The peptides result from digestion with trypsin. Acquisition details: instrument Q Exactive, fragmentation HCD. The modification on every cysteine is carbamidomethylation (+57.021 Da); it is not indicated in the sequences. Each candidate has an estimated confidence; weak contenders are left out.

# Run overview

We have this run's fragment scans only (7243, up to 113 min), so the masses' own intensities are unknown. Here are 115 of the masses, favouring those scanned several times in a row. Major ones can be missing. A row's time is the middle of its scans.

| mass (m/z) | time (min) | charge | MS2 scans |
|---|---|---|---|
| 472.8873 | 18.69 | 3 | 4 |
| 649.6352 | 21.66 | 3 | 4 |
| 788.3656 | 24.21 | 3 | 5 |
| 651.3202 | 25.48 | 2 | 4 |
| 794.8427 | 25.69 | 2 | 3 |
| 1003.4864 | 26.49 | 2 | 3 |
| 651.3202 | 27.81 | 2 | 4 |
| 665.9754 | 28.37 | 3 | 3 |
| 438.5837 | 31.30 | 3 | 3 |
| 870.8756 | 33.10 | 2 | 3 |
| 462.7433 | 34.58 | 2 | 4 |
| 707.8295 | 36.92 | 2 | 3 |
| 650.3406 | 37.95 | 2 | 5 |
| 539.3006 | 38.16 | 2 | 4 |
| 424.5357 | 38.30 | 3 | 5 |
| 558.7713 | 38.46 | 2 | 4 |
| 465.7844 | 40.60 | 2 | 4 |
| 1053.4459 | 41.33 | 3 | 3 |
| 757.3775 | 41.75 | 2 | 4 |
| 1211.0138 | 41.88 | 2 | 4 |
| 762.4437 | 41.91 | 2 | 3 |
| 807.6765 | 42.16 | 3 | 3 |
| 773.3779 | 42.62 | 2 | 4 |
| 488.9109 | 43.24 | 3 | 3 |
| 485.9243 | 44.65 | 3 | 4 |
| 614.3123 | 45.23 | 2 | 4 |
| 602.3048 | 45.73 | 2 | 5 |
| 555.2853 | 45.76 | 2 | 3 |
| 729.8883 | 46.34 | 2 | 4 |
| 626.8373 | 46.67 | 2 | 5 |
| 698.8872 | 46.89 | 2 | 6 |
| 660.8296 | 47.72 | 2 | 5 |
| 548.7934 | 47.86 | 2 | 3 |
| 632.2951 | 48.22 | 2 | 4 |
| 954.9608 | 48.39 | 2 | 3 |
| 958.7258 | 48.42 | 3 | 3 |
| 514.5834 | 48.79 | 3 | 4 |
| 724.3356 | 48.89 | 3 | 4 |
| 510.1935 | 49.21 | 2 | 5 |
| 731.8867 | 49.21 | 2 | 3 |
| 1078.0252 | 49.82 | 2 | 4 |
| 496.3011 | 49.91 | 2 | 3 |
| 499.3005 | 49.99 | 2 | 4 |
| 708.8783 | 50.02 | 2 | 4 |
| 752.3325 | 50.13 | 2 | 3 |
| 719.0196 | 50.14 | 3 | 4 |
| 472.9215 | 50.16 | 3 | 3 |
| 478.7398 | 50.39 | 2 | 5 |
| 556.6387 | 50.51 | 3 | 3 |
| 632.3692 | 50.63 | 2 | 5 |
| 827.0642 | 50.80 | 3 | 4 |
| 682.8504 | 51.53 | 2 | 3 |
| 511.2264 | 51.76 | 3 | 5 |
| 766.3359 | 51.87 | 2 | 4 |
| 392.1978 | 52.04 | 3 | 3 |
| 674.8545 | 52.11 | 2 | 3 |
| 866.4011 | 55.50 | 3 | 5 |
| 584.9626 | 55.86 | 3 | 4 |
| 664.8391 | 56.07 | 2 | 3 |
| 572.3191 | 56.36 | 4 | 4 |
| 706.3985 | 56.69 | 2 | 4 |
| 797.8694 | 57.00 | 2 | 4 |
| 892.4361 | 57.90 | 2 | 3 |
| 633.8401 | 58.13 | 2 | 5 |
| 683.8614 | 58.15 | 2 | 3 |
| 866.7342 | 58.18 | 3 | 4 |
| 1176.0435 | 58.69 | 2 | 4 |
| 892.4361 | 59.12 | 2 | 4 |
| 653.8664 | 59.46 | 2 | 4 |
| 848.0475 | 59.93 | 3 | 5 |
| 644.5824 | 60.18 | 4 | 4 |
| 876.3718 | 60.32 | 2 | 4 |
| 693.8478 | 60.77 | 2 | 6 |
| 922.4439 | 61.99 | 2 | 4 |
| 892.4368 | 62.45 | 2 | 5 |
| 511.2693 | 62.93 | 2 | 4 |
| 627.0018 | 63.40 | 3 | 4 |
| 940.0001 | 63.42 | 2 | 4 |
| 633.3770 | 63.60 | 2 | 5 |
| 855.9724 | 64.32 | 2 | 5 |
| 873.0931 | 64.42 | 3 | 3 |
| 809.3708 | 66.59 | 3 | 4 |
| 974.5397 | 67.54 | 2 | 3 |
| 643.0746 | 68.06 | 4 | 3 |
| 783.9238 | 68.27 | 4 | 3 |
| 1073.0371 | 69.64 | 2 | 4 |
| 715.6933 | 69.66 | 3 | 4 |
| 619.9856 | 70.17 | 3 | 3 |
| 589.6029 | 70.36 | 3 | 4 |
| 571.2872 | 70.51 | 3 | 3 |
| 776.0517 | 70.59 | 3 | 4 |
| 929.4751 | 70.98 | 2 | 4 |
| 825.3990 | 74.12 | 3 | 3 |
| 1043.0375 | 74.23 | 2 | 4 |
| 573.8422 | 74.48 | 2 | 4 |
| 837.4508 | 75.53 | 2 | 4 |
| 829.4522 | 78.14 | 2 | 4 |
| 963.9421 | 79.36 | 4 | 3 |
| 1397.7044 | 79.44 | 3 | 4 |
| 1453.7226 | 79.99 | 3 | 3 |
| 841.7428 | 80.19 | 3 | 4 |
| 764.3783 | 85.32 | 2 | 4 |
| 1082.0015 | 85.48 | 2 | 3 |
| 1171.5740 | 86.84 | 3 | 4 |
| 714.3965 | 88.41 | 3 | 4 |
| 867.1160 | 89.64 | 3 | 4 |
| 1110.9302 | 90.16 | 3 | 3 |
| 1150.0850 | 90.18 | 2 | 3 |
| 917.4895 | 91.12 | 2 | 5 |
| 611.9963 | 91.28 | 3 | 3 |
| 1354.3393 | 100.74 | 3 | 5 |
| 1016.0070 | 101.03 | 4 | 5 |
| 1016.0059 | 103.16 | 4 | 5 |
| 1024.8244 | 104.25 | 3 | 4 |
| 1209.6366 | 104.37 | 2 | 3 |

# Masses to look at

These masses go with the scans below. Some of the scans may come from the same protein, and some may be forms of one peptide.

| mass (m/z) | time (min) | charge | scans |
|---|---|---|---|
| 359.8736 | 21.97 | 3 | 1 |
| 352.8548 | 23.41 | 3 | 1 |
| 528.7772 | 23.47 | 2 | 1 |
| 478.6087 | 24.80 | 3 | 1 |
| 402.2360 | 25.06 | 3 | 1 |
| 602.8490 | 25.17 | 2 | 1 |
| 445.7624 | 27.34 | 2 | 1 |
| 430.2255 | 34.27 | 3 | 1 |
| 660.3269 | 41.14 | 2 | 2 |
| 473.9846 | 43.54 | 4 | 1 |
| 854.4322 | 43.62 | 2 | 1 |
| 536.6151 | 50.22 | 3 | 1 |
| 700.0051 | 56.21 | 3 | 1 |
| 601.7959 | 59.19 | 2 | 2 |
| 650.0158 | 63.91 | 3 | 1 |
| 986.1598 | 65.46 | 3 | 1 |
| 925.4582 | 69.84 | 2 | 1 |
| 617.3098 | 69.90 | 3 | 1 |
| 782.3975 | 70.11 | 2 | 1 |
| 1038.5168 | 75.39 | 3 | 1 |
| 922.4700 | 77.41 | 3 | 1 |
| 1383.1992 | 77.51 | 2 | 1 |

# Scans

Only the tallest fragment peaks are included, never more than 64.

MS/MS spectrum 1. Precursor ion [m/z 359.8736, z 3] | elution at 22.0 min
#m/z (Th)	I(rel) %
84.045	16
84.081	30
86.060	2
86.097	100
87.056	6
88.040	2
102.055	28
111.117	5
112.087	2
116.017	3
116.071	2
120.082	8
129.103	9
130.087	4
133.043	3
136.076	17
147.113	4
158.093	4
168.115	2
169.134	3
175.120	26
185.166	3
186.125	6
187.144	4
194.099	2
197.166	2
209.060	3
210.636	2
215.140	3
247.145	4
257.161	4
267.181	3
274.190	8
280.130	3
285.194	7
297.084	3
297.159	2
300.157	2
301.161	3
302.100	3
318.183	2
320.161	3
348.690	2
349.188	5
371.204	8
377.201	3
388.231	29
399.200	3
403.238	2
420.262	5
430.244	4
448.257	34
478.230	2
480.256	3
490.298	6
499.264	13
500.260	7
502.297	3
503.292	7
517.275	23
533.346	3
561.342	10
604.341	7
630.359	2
Labelled peaks: {"y_1 +R": 175.12, "y_2 +V": 274.19, "y_3 +N": 388.23, "y_4 +E": 517.28, "y_5 +L": 630.36, "b_2 +KG": 186.13, "b_3 +V": 285.19, "b_4 +Y": 448.26, "b_5 +L": 561.34, "y_1-NH3": 158.09, "y_2-NH3": 257.16, "y_3-NH3": 371.20, "y_4-H2O": 499.26, "b_2-H2O": 168.12, "b_3-H2O": 267.18, "b_4-H2O": 430.24, "a_4": 420.26, "a_5": 533.35, "int GVY": 320.16, "immonium E-H2O": 84.05, "immonium K-NH3": 84.08, "immonium L/I": 86.10, "immonium N": 87.06, "immonium E": 102.06, "immonium R-NH3": 112.09, "immonium Y": 136.08}
Candidate: KGVYLENVR
Probability: 99%
Source protein: Probable pectinesterase/pectinesterase inhibitor 46 (PME46, Q9FF78, Arabidopsis thaliana)

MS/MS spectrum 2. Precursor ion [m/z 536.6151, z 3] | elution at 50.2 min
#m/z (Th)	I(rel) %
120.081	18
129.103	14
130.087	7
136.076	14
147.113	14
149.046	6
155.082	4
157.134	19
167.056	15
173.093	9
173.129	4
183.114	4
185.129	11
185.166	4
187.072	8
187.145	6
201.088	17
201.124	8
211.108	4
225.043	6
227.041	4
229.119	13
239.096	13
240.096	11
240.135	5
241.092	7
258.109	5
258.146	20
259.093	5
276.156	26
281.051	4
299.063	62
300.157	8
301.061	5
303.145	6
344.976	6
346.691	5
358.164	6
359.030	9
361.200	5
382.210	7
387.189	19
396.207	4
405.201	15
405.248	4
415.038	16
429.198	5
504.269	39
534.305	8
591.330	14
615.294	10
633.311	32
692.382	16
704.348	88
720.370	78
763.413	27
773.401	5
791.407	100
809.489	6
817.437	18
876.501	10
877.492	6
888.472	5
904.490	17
Labelled peaks: {"y_1 +K": 147.11, "y_2 +E": 276.16, "y_3 +E": 405.20, "y_4 +V": 504.27, "y_5 +E": 633.31, "y_6 +A": 704.35, "y_7 +L": 817.44, "y_8 +A": 888.47, "b_4": 534.31, "b_5 +G": 591.33, "b_6 +E": 720.37, "b_7 +A": 791.41, "b_7++": 396.21, "b_8 +L": 904.49, "y_1-H2O": 129.10, "y_1-NH3": 130.09, "y_2-H2O": 258.15, "y_3-H2O": 387.19, "y_5-H2O": 615.29, "b_2-NH3": 303.15, "b_7-H2O": 773.40, "a_7": 763.41, "a_8": 876.50, "int AL-CO": 157.13, "int EA-CO": 173.09, "int AL": 185.13, "int GE": 187.07, "int EA": 201.09, "int EV-CO": 201.12, "int EV-H2O": 211.11, "int EV": 229.12, "int GEA": 258.11, "int EE": 259.09, "int IGE": 300.16, "int EVE": 358.16, "int AEVE": 429.20, "immonium Y": 136.08}
Candidate: YRTIGEALAEVEEK
Probability: 99%
Source protein: Probable pectinesterase/pectinesterase inhibitor 46 (PME46, Q9FF78, Arabidopsis thaliana)

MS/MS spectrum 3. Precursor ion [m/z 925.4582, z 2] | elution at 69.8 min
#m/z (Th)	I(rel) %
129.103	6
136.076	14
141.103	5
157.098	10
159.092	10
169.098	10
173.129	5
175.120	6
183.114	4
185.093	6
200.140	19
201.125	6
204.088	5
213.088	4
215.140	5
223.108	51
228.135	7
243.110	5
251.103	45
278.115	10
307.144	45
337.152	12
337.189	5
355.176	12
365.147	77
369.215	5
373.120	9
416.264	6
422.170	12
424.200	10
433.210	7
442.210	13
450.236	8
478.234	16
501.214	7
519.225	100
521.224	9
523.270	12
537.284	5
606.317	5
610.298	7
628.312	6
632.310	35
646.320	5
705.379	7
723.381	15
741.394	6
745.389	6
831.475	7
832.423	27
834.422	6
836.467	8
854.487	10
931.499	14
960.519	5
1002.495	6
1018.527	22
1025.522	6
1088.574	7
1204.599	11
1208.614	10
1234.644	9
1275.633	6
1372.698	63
Labelled peaks: {"y_2 +CK": 307.14, "y_3 +D": 422.17, "y_4 +P": 519.23, "y_5 +L": 632.31, "y_6 +I": 745.39, "y_7 +S": 832.42, "y_8 +V": 931.50, "y_9 +S": 1018.53, "y_10 +W": 1204.60, "y_11 +A": 1275.63, "y_12 +P": 1372.70, "b_2 +SY": 251.10, "b_3 +N": 365.15, "b_4 +L": 478.23, "b_6 +PA": 646.32, "y_1-H2O": 129.10, "y_4-H2O": 501.21, "b_6-H2O": 628.31, "a_2": 223.11, "a_3": 337.15, "a_4": 450.24, "int PA-CO": 141.10, "int PA": 169.10, "int SI-CO": 173.13, "int SI-H2O": 183.11, "int PD-CO": 185.09, "int NL-CO": 200.14, "int SI": 201.13, "int PD": 213.09, "int NL": 228.14, "int YN": 278.12, "int PAW": 355.18, "int PDC": 373.12, "int PAWS": 442.21, "immonium Y": 136.08, "immonium W": 159.09}
Candidate: SYNLPAWSVSILPDCK
Probability: 99%
Source protein: Beta-galactosidase 8 (BGAL8, Q9SCV4, Arabidopsis thaliana)

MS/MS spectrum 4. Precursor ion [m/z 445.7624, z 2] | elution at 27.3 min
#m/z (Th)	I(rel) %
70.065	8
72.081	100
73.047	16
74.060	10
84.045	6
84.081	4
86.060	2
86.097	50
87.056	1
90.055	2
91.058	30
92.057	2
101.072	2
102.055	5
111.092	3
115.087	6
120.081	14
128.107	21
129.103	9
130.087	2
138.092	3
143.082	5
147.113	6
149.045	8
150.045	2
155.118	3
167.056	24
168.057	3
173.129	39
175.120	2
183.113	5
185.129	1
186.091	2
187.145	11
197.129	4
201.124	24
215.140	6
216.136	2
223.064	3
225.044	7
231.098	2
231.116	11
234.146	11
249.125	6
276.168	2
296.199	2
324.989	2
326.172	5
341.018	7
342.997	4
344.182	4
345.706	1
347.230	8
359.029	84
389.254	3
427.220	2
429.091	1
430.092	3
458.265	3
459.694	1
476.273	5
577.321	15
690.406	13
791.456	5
Labelled peaks: {"y_1 +K": 147.11, "y_2 +S": 234.15, "y_3 +L": 347.23, "y_4 +E": 476.27, "y_5 +T": 577.32, "y_6 +I": 690.41, "y_6++": 345.71, "y_7 +T": 791.46, "b_2 +VT": 201.12, "y_1-H2O": 129.10, "y_1-NH3": 130.09, "y_2-H2O": 216.14, "y_4-H2O": 458.27, "b_2-H2O": 183.11, "b_3-H2O": 296.20, "a_2": 173.13, "int TI-CO": 187.15, "int TI-H2O": 197.13, "int TI": 215.14, "int TE": 231.10, "int ITE-H2O": 326.17, "int ITE": 344.18, "immonium V": 72.08, "immonium T": 74.06, "immonium E-H2O": 84.05, "immonium K-NH3": 84.08, "immonium L/I": 86.10, "immonium E": 102.06}
Candidate: VTITELSK
Probability: 99%
Source protein: Probable pectinesterase/pectinesterase inhibitor 46 (PME46, Q9FF78, Arabidopsis thaliana)

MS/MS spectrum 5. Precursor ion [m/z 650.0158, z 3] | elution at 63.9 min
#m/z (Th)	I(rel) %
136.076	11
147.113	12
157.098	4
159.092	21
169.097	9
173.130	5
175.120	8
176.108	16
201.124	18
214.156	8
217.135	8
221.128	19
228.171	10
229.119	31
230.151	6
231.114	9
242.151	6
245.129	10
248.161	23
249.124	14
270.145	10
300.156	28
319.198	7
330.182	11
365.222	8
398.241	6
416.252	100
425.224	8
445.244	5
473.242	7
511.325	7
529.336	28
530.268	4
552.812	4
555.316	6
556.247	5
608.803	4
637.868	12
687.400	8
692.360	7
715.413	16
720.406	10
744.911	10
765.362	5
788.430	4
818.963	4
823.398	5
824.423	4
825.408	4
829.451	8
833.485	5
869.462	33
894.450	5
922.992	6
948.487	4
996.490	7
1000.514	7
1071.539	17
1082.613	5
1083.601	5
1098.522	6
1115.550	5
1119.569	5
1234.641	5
Labelled peaks: {"y_1 +K": 147.11, "y_2 +T": 248.16, "y_3 +A": 319.20, "y_4 +P": 416.25, "y_5 +L": 529.34, "y_6 +W": 715.41, "y_7 +N": 829.45, "y_9 +GN": 1000.51, "y_10 +D": 1115.55, "b_2 +FT": 249.12, "b_6": 720.41, "b_7 +I": 833.49, "b_10 +DGN": 1119.57, "y_2-H2O": 230.15, "y_4-H2O": 398.24, "y_5-H2O": 511.33, "y_10-NH3": 1098.52, "b_2-H2O": 231.11, "b_3-H2O": 330.18, "b_11-NH3++": 608.80, "a_2": 221.13, "int PA": 169.10, "int TV-CO": 173.13, "int TV": 201.12, "int PF-CO": 217.14, "int VK": 228.17, "int ID": 229.12, "int PF": 245.13, "int PAT": 270.15, "int PFID": 473.24, "immonium W": 159.09}
Candidate: FTVKPFIDGNNWLPATK
Probability: 99%
Source protein: Probable pectinesterase/pectinesterase inhibitor 46 (PME46, Q9FF78, Arabidopsis thaliana)

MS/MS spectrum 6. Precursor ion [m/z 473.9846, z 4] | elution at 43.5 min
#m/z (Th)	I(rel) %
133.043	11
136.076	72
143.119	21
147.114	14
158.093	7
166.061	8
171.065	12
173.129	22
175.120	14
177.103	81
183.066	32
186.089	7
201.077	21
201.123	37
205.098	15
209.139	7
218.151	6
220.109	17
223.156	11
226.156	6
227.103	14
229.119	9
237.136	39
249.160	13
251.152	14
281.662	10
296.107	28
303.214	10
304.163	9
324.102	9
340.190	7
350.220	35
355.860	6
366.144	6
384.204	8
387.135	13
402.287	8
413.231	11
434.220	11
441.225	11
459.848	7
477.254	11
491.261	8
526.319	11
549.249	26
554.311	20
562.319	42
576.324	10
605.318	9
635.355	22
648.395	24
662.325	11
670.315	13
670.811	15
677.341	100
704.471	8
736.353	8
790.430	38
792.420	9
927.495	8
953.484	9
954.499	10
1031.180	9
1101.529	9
Labelled peaks: {"y_1 +K": 147.11, "y_2 +R": 303.21, "y_3 +V": 402.29, "y_4 +C": 562.32, "y_4++": 281.66, "y_5 +D": 677.34, "y_6 +I": 790.43, "y_7 +Y": 953.48, "y_7++": 477.25, "y_10++ +PEC": 670.32, "b_2 +GF": 205.10, "b_3 +V": 304.16, "b_4 +H": 441.23, "b_5 +L": 554.31, "a_2": 177.10, "a_4": 413.23, "a_5": 526.32, "int ID-CO": 201.12, "int VH-CO": 209.14, "int HL-CO": 223.16, "int PE": 227.10, "int ID": 229.12, "int VH": 237.14, "int HL": 251.15, "int CY-CO": 296.11, "int CY": 324.10, "int LPE": 340.19, "int VHL": 350.22, "int FVH": 384.20, "int PEC": 387.14, "immonium C(cam)": 133.04, "immonium Y": 136.08, "y_10++ 13C": 670.81}
Candidate: GFVHLPECYIDCVRK
Probability: 99%
Source protein: Plant thionin family protein (At5g63087, A8MSA5, Arabidopsis thaliana)

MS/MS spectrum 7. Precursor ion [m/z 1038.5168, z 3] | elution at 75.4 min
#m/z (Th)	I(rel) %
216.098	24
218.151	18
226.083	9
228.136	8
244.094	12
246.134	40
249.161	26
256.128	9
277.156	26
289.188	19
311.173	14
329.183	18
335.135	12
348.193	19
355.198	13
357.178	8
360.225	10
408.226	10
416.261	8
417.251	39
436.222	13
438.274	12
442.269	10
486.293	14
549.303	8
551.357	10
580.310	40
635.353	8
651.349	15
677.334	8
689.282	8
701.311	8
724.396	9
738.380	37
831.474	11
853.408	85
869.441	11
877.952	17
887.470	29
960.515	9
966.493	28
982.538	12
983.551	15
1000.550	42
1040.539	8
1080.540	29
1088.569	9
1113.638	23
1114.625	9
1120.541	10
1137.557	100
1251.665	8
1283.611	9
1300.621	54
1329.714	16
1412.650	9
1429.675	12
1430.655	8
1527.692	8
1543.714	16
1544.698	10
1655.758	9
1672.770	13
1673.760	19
Labelled peaks: {"y_2 +AK": 218.15, "y_3 +A": 289.19, "y_4 +A": 360.23, "y_5 +G": 417.25, "y_6 +Y": 580.31, "y_7 +A": 651.35, "y_8 +S": 738.38, "y_9 +D": 853.41, "y_10 +I": 966.49, "y_11 +N": 1080.54, "y_12 +G": 1137.56, "y_13 +Y": 1300.62, "y_14 +E": 1429.68, "y_15 +N": 1543.71, "b_2 +LY": 277.16, "b_3 +A": 348.19, "b_7": 677.33, "b_9 +PI": 887.47, "b_10 +I": 1000.55, "b_11 +L": 1113.64, "y_12-NH3": 1120.54, "y_14-NH3": 1412.65, "b_10-H2O": 982.54, "a_2": 249.16, "int SQ": 216.10, "int EN-H2O": 226.08, "int NI": 228.14, "int EN": 244.09, "int LSQ-H2O": 311.17, "int LSQ": 329.18, "int YGN": 335.14, "int IEN": 357.18, "int ILSQ": 442.27}
Candidate: LYASQGGPIILSQIENEYGNIDSAYGAAAK
Probability: 99%
Source protein: Beta-galactosidase 8 (BGAL8, Q9SCV4, Arabidopsis thaliana)

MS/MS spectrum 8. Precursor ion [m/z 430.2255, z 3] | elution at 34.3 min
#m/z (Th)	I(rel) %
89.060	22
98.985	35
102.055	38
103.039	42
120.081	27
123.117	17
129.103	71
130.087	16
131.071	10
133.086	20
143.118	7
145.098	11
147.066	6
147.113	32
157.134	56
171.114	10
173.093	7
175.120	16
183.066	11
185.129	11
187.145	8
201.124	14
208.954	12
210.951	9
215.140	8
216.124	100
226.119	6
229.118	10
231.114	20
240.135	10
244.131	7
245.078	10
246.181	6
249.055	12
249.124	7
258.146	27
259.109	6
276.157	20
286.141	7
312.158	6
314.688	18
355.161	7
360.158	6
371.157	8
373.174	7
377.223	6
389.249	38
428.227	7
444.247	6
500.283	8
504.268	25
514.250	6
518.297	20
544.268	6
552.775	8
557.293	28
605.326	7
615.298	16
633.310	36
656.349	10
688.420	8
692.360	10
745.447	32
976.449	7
Relative to scan 2, the neutral mass is about 319.17 Da lighter. Shared peaks include scan 2's y_1, y_2, y_4 and y_5. Moved by the same mass: that scan's b_4 to 215.14 (b_2 here).
Labelled peaks: {"y_1 +K": 147.11, "y_2 +E": 276.16, "y_4 +VE": 504.27, "y_5 +E": 633.31, "b_2 +TI": 215.14, "y_1-H2O": 129.10, "y_1-NH3": 130.09, "y_2-H2O": 258.15, "y_5-H2O": 615.30, "a_2": 187.15, "immonium E": 102.06}
Candidate: TIGEALAEVEEK
Probability: 90%
Source protein: Probable pectinesterase/pectinesterase inhibitor 46 (PME46, Q9FF78, Arabidopsis thaliana)

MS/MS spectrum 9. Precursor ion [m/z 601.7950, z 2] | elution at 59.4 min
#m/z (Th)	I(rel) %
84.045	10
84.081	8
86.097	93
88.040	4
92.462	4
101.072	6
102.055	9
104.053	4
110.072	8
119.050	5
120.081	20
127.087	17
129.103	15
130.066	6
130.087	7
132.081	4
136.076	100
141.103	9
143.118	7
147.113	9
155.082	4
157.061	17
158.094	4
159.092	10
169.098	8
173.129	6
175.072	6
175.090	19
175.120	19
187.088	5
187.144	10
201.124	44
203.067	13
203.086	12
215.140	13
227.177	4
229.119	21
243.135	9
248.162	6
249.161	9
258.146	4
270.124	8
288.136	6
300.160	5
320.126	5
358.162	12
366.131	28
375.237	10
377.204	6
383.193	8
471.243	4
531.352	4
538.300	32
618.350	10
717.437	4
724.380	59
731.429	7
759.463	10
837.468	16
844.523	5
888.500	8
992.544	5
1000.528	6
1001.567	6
Labelled peaks: {"y_1 +R": 175.12, "y_3 +SL": 375.24, "y_4 +Y": 538.30, "y_5 +W": 724.38, "y_6 +L": 837.47, "y_7 +Y": 1000.53, "b_2 +SD": 203.07, "b_3 +Y": 366.13, "y_1-NH3": 158.09, "a_2": 175.07, "int SL-CO": 173.13, "int SL": 201.12, "immonium L/I": 86.10, "immonium D": 88.04, "immonium Y": 136.08, "immonium W": 159.09}
Candidate: SDYLWYSLR
Probability: 99%
Source protein: Beta-galactosidase 8 (BGAL8, Q9SCV4, Arabidopsis thaliana)

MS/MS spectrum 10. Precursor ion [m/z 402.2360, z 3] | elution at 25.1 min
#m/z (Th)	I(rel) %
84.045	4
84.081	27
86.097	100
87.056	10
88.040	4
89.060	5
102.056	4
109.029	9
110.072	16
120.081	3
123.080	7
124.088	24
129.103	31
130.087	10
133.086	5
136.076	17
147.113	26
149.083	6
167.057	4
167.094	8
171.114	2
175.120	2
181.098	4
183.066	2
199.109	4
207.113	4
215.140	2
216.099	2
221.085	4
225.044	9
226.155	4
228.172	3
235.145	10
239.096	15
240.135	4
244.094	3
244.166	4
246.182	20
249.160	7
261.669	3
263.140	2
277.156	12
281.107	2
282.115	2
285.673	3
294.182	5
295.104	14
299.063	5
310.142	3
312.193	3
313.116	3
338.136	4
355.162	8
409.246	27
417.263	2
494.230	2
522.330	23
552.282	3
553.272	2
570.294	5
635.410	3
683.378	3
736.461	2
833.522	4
Labelled peaks: {"y_1 +K": 147.11, "y_2 +V": 246.18, "y_3 +Y": 409.25, "y_4 +I": 522.33, "y_4++": 261.67, "y_5 +I": 635.41, "y_6 +T": 736.46, "y_7 +P": 833.52, "y_7++": 417.26, "b_2 +NE": 244.09, "b_5 +KPT": 570.29, "b_6 +I": 683.38, "y_1-H2O": 129.10, "y_1-NH3": 130.09, "y_2-H2O": 228.17, "b_3-NH3": 355.16, "b_5-H2O": 552.28, "b_5-NH3": 553.27, "a_1": 87.06, "a_2": 216.10, "int PT-CO": 171.11, "int PT-H2O": 181.10, "int PT": 199.11, "int TI": 215.14, "int KP": 226.16, "int YV-CO": 235.15, "int IY-CO": 249.16, "int YV": 263.14, "int IY": 277.16, "int PTI-H2O": 294.18, "int PTI": 312.19, "immonium E-H2O": 84.05, "immonium K-NH3": 84.08, "immonium L/I": 86.10, "immonium E": 102.06, "immonium Y": 136.08}
Candidate: NEKPTIIYVK
Probability: 99%
Source protein: Probable pectinesterase/pectinesterase inhibitor 46 (PME46, Q9FF78, Arabidopsis thaliana)

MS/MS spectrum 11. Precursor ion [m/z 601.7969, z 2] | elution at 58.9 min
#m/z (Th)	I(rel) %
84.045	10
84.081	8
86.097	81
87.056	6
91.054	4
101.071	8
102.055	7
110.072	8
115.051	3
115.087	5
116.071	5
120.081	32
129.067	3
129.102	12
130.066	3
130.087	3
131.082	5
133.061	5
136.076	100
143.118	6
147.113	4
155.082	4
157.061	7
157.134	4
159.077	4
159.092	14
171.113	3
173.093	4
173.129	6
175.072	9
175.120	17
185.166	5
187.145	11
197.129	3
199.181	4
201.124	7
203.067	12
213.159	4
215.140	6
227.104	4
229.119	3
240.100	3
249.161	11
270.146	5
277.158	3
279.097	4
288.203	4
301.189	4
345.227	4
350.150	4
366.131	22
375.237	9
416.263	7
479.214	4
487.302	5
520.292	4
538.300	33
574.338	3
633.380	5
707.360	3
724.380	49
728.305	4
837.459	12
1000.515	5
The same precursor as scan 9 and at about the same time. Shared peaks include that scan's b_2, b_3, y_1, y_3, y_4, y_5, y_6 and y_7.
Labelled peaks: {"y_1 +R": 175.12, "y_2 +L": 288.20, "y_3 +S": 375.24, "y_4 +Y": 538.30, "y_5 +W": 724.38, "y_6 +L": 837.46, "y_7 +Y": 1000.52, "b_2 +SD": 203.07, "b_3 +Y": 366.13, "b_4 +L": 479.21, "y_4-H2O": 520.29, "y_5-NH3": 707.36, "a_2": 175.07, "int SL-CO": 173.13, "int SL": 201.12, "int DY": 279.10, "int WY": 350.15, "immonium L/I": 86.10, "immonium Y": 136.08, "immonium W": 159.09}
Candidate: SDYLWYSLR
Probability: 99%
Source protein: Beta-galactosidase 8 (BGAL8, Q9SCV4, Arabidopsis thaliana)

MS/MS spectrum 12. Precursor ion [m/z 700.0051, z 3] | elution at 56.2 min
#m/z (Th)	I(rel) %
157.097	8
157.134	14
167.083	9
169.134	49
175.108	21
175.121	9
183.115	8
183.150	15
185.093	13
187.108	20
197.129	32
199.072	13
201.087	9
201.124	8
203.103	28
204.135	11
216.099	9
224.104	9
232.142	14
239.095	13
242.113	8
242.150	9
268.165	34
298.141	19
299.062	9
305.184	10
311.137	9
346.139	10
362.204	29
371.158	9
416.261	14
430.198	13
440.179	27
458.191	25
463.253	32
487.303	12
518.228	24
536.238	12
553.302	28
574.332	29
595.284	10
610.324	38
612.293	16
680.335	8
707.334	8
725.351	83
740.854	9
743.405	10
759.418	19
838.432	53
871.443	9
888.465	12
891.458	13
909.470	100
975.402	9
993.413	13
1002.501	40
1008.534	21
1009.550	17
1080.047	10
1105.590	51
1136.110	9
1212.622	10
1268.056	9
Labelled peaks: {"y_2 +GK": 204.14, "y_3 +T": 305.18, "y_4 +G": 362.20, "y_5 +T": 463.25, "y_6 +F": 610.32, "y_7 +D": 725.35, "y_8 +I": 838.43, "y_9 +A": 909.47, "y_10 +V": 1008.53, "y_11 +P": 1105.59, "y_11++": 553.30, "b_2 +TT": 203.10, "b_5 +FDA": 536.24, "b_10": 993.41, "y_2-NH3": 187.11, "y_7-H2O": 707.33, "y_9-H2O": 891.46, "b_2-H2O": 185.09, "b_5-H2O": 518.23, "b_10-H2O": 975.40, "a_2": 175.11, "int PV-CO": 169.13, "int PV": 197.13, "int GTG": 216.10, "int PSG-H2O": 224.10, "int PSG": 242.11, "int PVA": 268.17, "int DAPS": 371.16, "int PSGSE": 458.19}
Candidate: TTFDAPSGSEPVAIDFTGTGK
Probability: 99%
Source protein: Beta-galactosidase 8 (BGAL8, Q9SCV4, Arabidopsis thaliana)

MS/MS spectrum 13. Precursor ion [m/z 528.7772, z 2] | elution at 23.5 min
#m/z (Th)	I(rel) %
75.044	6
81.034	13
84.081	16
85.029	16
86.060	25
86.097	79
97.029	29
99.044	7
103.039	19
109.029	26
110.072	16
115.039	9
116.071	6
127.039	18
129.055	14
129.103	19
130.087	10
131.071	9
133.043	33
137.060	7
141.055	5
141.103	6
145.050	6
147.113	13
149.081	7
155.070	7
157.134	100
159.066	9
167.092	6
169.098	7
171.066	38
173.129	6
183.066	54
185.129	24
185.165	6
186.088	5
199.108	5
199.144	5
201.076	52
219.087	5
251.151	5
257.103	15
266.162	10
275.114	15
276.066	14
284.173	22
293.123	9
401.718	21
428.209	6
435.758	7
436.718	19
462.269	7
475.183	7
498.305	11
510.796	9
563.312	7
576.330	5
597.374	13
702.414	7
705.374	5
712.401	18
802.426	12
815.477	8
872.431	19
Labelled peaks: {"y_1 +K": 147.11, "y_2 +H": 284.17, "y_4 +TL": 498.31, "y_5 +V": 597.37, "y_6 +D": 712.40, "y_7 +C": 872.43, "y_7++": 436.72, "b_2 +AL": 185.13, "y_1-H2O": 129.10, "y_1-NH3": 130.09, "y_2-H2O": 266.16, "y_7-NH3++": 428.21, "a_2": 157.13, "immonium K-NH3": 84.08, "immonium L/I": 86.10, "immonium H": 110.07, "immonium C(cam)": 133.04}
Candidate: ALCDVTLHK
Probability: 99%
Source protein: Probable pectinesterase/pectinesterase inhibitor 46 (PME46, Q9FF78, Arabidopsis thaliana)

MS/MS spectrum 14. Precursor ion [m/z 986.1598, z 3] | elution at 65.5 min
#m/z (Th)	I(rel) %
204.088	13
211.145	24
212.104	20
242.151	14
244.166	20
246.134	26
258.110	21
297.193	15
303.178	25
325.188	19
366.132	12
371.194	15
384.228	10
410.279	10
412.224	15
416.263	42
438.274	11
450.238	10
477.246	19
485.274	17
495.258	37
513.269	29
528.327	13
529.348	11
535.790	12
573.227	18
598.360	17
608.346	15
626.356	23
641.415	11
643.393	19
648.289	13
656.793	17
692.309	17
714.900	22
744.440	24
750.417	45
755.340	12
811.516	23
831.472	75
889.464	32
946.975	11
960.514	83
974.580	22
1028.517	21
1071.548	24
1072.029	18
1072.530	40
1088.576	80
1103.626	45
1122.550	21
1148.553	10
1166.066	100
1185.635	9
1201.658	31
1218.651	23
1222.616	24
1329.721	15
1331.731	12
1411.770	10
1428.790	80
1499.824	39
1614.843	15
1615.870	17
Labelled peaks: {"y_2 +PK": 244.17, "y_4 +RQ": 528.33, "y_5 +L": 641.42, "y_7 +GL": 811.52, "y_8 +Y": 974.58, "y_9 +E": 1103.63, "y_10 +D": 1218.65, "y_11 +I": 1331.73, "y_12 +P": 1428.79, "y_12++": 714.90, "y_13 +A": 1499.82, "y_13++": 750.42, "y_14 +D": 1614.84, "y_15++ +Y": 889.46, "y_16++ +D": 946.98, "y_17++ +Y": 1028.52, "y_18++ +S": 1072.03, "y_19++ +T": 1122.55, "y_20++ +S": 1166.07, "y_21++ +I": 1222.62, "b_6": 513.27, "b_7 +I": 626.36, "y_12-NH3": 1411.77, "b_6-H2O": 495.26, "b_7-H2O": 608.35, "a_6": 485.27, "a_7": 598.36, "int PL": 211.15, "int GGP": 212.10, "int GGPL": 325.19, "int SYD": 366.13, "y_18++ 13C": 1072.53}
Candidate: TSGGPLISTSYDYDAPIDEYGLLRQPK
Probability: 99%
Source protein: Beta-galactosidase 8 (BGAL8, Q9SCV4, Arabidopsis thaliana)

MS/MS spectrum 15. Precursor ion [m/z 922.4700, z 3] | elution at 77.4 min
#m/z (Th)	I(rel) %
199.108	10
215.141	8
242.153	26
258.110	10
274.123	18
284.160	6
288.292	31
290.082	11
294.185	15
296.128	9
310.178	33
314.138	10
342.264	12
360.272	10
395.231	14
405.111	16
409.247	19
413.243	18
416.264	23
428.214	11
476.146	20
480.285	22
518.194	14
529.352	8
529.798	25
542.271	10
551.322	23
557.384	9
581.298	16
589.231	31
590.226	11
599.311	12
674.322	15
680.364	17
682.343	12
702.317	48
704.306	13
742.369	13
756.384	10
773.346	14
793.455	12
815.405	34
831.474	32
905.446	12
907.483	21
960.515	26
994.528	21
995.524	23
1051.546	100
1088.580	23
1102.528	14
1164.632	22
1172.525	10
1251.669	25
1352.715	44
Labelled peaks: {"y_2 +YK": 310.18, "y_3 +V": 409.25, "y_4 +A": 480.29, "y_5 +A": 551.32, "y_6 +E": 680.36, "y_7 +L": 793.46, "y_8 +N": 907.48, "y_9 +S": 994.53, "y_10 +G": 1051.55, "y_11 +L": 1164.63, "y_12 +S": 1251.67, "y_13 +T": 1352.72, "b_2 +LC": 274.12, "b_4 +ED": 518.19, "b_5 +A": 589.23, "b_6 +L": 702.32, "b_7 +I": 815.41, "b_10 +ATD": 1102.53, "a_6": 674.32, "int PT": 199.11, "int TI": 215.14, "int AAV": 242.15, "int CE": 290.08, "int TDP-H2O": 296.13, "int TDP": 314.14, "int CED": 405.11, "int DALI": 413.24, "int NLEA": 428.21, "int CEDA": 476.15, "y_9 13C": 995.52}
Candidate: LCEDALIATDPTITSLGSNLEAAVYK
Probability: 99%
Source protein: Beta-galactosidase 8 (BGAL8, Q9SCV4, Arabidopsis thaliana)

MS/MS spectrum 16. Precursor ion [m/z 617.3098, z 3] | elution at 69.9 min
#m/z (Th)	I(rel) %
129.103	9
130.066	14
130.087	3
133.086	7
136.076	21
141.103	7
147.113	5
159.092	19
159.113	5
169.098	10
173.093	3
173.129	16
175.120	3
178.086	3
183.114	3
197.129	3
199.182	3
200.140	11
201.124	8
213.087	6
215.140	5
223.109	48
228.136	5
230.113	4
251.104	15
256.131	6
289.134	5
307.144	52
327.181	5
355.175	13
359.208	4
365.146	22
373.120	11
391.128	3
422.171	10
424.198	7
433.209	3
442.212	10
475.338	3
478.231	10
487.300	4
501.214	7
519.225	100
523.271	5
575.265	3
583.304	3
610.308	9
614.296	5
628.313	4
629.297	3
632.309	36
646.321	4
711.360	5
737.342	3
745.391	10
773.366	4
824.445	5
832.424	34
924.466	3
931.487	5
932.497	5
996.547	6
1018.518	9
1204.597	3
Same neutral mass as scan 3, at another charge and at about the same time. The peaks in common include scan 3's y_2, y_3, y_4, y_5, y_6, y_7, y_8 and y_10.
Labelled peaks: {"y_1 +K": 147.11, "y_2 +C": 307.14, "y_3 +D": 422.17, "y_4 +P": 519.23, "y_5 +L": 632.31, "y_6 +I": 745.39, "y_7 +S": 832.42, "y_8 +V": 931.49, "y_10 +WS": 1204.60, "b_2 +SY": 251.10, "b_3 +N": 365.15, "b_4 +L": 478.23, "b_6 +PA": 646.32, "y_1-H2O": 129.10, "y_1-NH3": 130.09, "y_2-H2O": 289.13, "y_4-H2O": 501.21, "y_5-H2O": 614.30, "b_6-H2O": 628.31, "b_6-NH3": 629.30, "a_2": 223.11, "int PA-CO": 141.10, "int PA": 169.10, "int SI-CO": 173.13, "int SI-H2O": 183.11, "int NL-CO": 200.14, "int SI": 201.12, "int PD": 213.09, "int NL": 228.14, "int PAW": 355.18, "int PDC": 373.12, "int PAWS": 442.21, "immonium Y": 136.08, "immonium W": 159.09, "y_8 13C": 932.50}
Candidate: SYNLPAWSVSILPDCK
Probability: 99%
Source protein: Beta-galactosidase 8 (BGAL8, Q9SCV4, Arabidopsis thaliana)

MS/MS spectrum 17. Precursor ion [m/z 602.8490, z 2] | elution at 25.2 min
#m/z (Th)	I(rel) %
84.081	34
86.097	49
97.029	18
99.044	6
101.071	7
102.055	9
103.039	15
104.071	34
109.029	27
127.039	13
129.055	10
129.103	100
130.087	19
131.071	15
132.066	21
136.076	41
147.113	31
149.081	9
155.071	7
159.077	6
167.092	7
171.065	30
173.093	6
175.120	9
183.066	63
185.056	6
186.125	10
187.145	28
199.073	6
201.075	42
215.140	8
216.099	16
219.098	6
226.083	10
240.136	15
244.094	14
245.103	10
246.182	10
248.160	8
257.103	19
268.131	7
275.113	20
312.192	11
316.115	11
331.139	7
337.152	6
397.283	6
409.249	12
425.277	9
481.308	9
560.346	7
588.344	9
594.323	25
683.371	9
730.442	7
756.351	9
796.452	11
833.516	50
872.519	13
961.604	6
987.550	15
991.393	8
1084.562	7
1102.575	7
The same neutral mass as scan 10, at another charge and at about the same time. The peaks in common include that scan's b_2, b_6, y_1, y_2, y_3 and y_7.
Labelled peaks: {"y_1 +K": 147.11, "y_2 +V": 246.18, "y_3 +Y": 409.25, "y_7": 833.52, "y_8 +K": 961.60, "y_8++": 481.31, "b_2 +NE": 244.09, "b_6": 683.37, "b_7 +I": 796.45, "y_1-H2O": 129.10, "y_1-NH3": 130.09, "b_2-H2O": 226.08, "a_2": 216.10, "int PTI": 312.19, "int PTII": 425.28, "int PTIIY": 588.34, "immonium K-NH3": 84.08, "immonium L/I": 86.10, "immonium E": 102.06, "immonium Y": 136.08}
Candidate: NEKPTIIYVK
Probability: 99%
Source protein: Probable pectinesterase/pectinesterase inhibitor 46 (PME46, Q9FF78, Arabidopsis thaliana)

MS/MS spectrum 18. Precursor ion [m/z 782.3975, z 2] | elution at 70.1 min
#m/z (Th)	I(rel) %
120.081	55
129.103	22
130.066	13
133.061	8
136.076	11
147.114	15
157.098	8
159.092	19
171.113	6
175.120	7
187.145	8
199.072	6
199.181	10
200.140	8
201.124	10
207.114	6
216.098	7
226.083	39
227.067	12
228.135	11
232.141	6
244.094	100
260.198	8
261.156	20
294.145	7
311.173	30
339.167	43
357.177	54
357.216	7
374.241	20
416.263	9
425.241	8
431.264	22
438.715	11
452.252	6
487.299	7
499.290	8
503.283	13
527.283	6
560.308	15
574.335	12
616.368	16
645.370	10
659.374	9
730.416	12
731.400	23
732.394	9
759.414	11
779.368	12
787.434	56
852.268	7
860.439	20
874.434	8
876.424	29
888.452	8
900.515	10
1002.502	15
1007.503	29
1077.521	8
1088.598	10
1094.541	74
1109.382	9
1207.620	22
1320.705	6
Labelled peaks: {"y_1 +K": 147.11, "y_2 +L": 260.20, "y_3 +N": 374.24, "y_4 +E": 503.28, "y_5 +L": 616.37, "y_6 +D": 731.40, "y_7 +E": 860.44, "y_8 +F": 1007.50, "y_9 +S": 1094.54, "y_10 +L": 1207.62, "y_11 +L": 1320.71, "b_2 +EN": 244.09, "b_3 +L": 357.18, "y_1-H2O": 129.10, "y_3-NH3": 357.22, "y_9-NH3": 1077.52, "b_2-H2O": 226.08, "b_2-NH3": 227.07, "b_3-H2O": 339.17, "b_4-H2O": 452.25, "a_2": 216.10, "int NL-CO": 200.14, "int LS": 201.12, "int NL": 228.14, "immonium F": 120.08}
Candidate: ENLLSFEDLENLK
Probability: 99%
Source protein: Mannosyl-oligosaccharide 1,2-alpha-mannosidase MNS3 (MNS3, Q93Y37, Arabidopsis thaliana)
Probable co-eluting peptide: DQGSCGSCWAFSTIGAVEGINK, charge 3, m/z 782.01; its peaks: y_2 261.16, y_4 431.26, y_5 560.31, y_6 659.37, y_7 730.42, y_8 787.43, b_8 852.27, y_9 900.52, y_11 1088.60, b_10 1109.38

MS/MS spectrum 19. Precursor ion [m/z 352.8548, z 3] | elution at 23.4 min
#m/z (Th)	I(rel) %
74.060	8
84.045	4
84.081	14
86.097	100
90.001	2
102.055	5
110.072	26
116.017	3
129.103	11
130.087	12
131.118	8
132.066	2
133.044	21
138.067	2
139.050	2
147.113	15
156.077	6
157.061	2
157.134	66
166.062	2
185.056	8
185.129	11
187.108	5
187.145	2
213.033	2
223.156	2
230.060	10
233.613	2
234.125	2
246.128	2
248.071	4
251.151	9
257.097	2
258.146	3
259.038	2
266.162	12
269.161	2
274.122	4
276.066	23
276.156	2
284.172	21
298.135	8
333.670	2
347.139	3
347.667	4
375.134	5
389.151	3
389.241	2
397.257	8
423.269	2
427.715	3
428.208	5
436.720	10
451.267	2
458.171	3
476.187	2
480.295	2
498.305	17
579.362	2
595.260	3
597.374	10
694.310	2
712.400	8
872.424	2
Same neutral mass as scan 13, in a different charge state and at about the same time. Recurring here: scan 13's b_2, y_1, y_2, y_4, y_5, y_6, y_7 and y_7++.
Labelled peaks: {"y_1 +K": 147.11, "y_1++": 74.06, "y_2 +H": 284.17, "y_3 +L": 397.26, "y_4 +T": 498.31, "y_5 +V": 597.37, "y_6 +D": 712.40, "y_7 +C": 872.42, "y_7++": 436.72, "b_2 +AL": 185.13, "y_1-H2O": 129.10, "y_1-NH3": 130.09, "y_2-H2O": 266.16, "y_4-H2O": 480.30, "y_5-H2O": 579.36, "y_7-H2O++": 427.72, "y_7-NH3++": 428.21, "a_2": 157.13, "int LH-CO": 223.16, "int LC-CO": 246.13, "int CD-CO": 248.07, "int LH": 251.15, "int LC": 274.12, "int CD": 276.07, "int CDV": 375.13, "int LCD": 389.15, "int VTLH": 451.27, "immonium K-NH3": 84.08, "immonium L/I": 86.10, "immonium H": 110.07, "immonium C(cam)": 133.04}
Candidate: ALCDVTLHK
Probability: 99%
Source protein: Probable pectinesterase/pectinesterase inhibitor 46 (PME46, Q9FF78, Arabidopsis thaliana)

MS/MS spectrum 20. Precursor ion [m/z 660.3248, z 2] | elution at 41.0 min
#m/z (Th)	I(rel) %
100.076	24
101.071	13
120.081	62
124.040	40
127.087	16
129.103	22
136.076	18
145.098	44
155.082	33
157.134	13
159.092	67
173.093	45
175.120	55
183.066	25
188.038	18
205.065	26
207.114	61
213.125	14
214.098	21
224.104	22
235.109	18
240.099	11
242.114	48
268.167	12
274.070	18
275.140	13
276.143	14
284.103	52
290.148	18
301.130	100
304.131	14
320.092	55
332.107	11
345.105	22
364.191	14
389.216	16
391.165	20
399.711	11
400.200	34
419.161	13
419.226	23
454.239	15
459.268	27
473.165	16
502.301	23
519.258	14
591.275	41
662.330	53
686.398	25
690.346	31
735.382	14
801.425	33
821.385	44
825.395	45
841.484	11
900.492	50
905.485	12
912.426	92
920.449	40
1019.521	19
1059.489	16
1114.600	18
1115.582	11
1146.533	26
Labelled peaks: {"y_4": 419.23, "y_6 +GD": 591.28, "y_7 +V": 690.35, "y_8 +M": 821.39, "y_9 +V": 920.45, "y_10 +V": 1019.52, "b_2 +WN": 301.13, "b_3 +V": 400.20, "y_1-H2O": 129.10, "b_2-NH3": 284.10, "immonium Q": 101.07, "immonium W": 159.09}
Candidate: WNVVMVGDGQSK
Probability: 99%
Source protein: Probable pectinesterase/pectinesterase inhibitor 46 (PME46, Q9FF78, Arabidopsis thaliana)
Probable co-eluting peptide: ATSFSYCLVDR, charge 2, m/z 659.81; its peaks: b_2 173.09, y_1 175.12, y_2 290.15, y_3 389.22, y_4 502.30, y_5 662.33, y_6 825.40, y_7 912.43, y_8 1059.49, y_9 1146.53

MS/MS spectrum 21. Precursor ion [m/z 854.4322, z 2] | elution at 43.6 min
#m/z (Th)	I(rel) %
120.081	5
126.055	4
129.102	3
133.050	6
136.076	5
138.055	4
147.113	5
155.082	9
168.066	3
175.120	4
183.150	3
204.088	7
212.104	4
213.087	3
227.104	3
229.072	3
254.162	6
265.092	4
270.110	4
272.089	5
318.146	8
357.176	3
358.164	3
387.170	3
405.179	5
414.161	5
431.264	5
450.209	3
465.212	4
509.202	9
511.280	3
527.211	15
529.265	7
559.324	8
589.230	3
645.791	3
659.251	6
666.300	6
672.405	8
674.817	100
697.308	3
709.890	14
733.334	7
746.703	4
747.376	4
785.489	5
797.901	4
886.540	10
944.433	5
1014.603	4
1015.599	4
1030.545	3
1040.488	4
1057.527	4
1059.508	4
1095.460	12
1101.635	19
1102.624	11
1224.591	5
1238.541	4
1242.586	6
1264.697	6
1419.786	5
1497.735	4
Labelled peaks: {"y_1 +K": 147.11, "y_4 +NAV": 431.26, "y_5 +Q": 559.32, "y_6 +L": 672.41, "y_7 +L": 785.49, "y_8 +T": 886.54, "y_9 +Q": 1014.60, "y_10 +S": 1101.64, "y_11 +Y": 1264.70, "y_13++ +PG": 709.89, "y_1-H2O": 129.10, "b_3-H2O": 272.09, "b_6-H2O": 589.23, "int DPG": 270.11, "int PGY": 318.15, "int PGYS": 405.18, "immonium Y": 136.08, "y_9 13C": 1015.60}
Candidate: SSDPGYSQTLLQNAVK
Probability: 99%
Source protein: Endoglucanase 24 (At4g39010, Q93YQ7, Arabidopsis thaliana)

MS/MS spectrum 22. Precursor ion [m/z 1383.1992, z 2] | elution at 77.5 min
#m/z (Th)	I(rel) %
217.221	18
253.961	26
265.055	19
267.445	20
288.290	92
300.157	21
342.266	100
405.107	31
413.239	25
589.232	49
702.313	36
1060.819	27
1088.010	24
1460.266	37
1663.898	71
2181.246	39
Labelled peaks: {"y_16": 1663.90, "b_5": 589.23, "b_6 +L": 702.31, "int DAL": 300.16, "int CED": 405.11, "int DALI": 413.24}
Candidate: LCEDALIATDPTITSLGSNLEAAVYK
Probability: 60%
Source protein: Beta-galactosidase 8 (BGAL8, Q9SCV4, Arabidopsis thaliana), if the peptide is right

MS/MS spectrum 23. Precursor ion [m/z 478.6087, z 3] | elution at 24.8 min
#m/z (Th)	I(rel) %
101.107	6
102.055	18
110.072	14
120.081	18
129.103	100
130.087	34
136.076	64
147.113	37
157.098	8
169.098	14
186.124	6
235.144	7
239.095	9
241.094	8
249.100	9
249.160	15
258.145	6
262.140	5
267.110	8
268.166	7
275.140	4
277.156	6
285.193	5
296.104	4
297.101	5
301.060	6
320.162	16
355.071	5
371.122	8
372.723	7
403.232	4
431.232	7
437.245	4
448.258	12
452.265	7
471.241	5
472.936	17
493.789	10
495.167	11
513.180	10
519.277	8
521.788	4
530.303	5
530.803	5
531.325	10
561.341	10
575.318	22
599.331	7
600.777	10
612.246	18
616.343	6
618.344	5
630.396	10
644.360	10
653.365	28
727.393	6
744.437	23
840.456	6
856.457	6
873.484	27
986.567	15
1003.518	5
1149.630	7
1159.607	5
Compared with scan 1, the neutral mass is about 356.21 Da heavier. Recurring here: scan 1's b_2, b_3, b_4 and b_5. Shifted by that mass: that scan's y_1 to 531.33 (y_4 here), y_2 to 630.40 (y_5 here), y_3 to 744.44 (y_6 here), y_4 to 873.48 (y_7 here), y_5 to 986.57 (y_8 here).
Labelled peaks: {"y_1 +K": 147.11, "y_4 +RVE": 531.33, "y_5 +V": 630.40, "y_6 +N": 744.44, "y_6++": 372.72, "y_7 +E": 873.48, "y_7++": 437.25, "y_8 +L": 986.57, "y_8++": 493.79, "y_9 +Y": 1149.63, "y_9++": 575.32, "y_11++ +GV": 653.37, "b_2 +KG": 186.12, "b_3 +V": 285.19, "b_4 +Y": 448.26, "b_5 +L": 561.34, "b_9++": 530.30, "b_11++ +VE": 644.36, "y_1-H2O": 129.10, "y_1-NH3": 130.09, "y_2-H2O": 258.15, "y_7-NH3": 856.46, "y_10-NH3++": 616.34, "b_2-NH3": 169.10, "b_3-NH3": 268.17, "b_4-NH3": 431.23, "b_9-NH3++": 521.79, "a_1": 101.11, "precursor-NH3+++": 472.94, "int GV": 157.10, "int YL-CO": 249.16, "int YL": 277.16, "int GVY": 320.16, "immonium E": 102.06, "immonium Y": 136.08, "b_9++ 13C": 530.80}
Candidate: KGVYLENVRVEK
Probability: 99%
Source protein: Probable pectinesterase/pectinesterase inhibitor 46 (PME46, Q9FF78, Arabidopsis thaliana)

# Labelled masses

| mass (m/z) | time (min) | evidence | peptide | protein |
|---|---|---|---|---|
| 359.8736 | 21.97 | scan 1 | KGVYLENVR | PME46 |
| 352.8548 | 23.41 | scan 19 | ALCDVTLHK | PME46 |
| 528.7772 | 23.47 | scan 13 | ALCDVTLHK | PME46 |
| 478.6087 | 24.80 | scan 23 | KGVYLENVRVEK | PME46 |
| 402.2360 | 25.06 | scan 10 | NEKPTIIYVK | PME46 |
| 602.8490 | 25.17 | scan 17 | NEKPTIIYVK | PME46 |
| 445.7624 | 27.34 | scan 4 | VTITELSK | PME46 |
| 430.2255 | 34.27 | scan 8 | TIGEALAEVEEK | PME46 |
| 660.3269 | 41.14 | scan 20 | WNVVMVGDGQSK | PME46 |
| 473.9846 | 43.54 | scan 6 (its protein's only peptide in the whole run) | GFVHLPECYIDCVRK | Plant thionin family protein (A8MSA5) (rests on one peptide) |
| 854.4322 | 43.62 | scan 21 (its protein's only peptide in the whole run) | SSDPGYSQTLLQNAVK | At4g39010 (rests on one peptide) |
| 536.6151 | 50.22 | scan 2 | YRTIGEALAEVEEK | PME46 |
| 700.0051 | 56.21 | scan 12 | TTFDAPSGSEPVAIDFTGTGK | BGAL8 |
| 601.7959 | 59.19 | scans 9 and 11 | SDYLWYSLR | BGAL8 |
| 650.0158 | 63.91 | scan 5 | FTVKPFIDGNNWLPATK | PME46 |
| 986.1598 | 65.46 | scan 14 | TSGGPLISTSYDYDAPIDEYGLLRQPK | BGAL8 |
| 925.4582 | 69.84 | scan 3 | SYNLPAWSVSILPDCK | BGAL8 |
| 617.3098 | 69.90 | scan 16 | SYNLPAWSVSILPDCK | BGAL8 |
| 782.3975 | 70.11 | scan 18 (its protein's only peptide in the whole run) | ENLLSFEDLENLK | MNS3 (rests on one peptide) |
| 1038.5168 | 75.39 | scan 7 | LYASQGGPIILSQIENEYGNIDSAYGAAAK | BGAL8 |
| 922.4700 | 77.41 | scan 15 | LCEDALIATDPTITSLGSNLEAAVYK | BGAL8 |
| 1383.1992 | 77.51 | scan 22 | LCEDALIATDPTITSLGSNLEAAVYK (uncertain) | BGAL8, if the peptide is right |

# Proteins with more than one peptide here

- Scans 1, 2, 4, 5, 8, 10, 13, 17, 19, 20 and 23: 9 peptides of Probable pectinesterase/pectinesterase inhibitor 46 (PME46, Q9FF78, Arabidopsis thaliana). These scans cover residues 70-78, 106-113, 268-303, 306-317 and 541-557 of its 564 residues.
- Scans 3, 7, 9, 11, 12, 14, 15 and 16: 6 peptides of Beta-galactosidase 8 (BGAL8, Q9SCV4, Arabidopsis thaliana). These scans cover residues 172-201, 307-333, 346-371, 398-413, 481-489 and 632-652 of its 852 residues. Scan 22 may belong here too.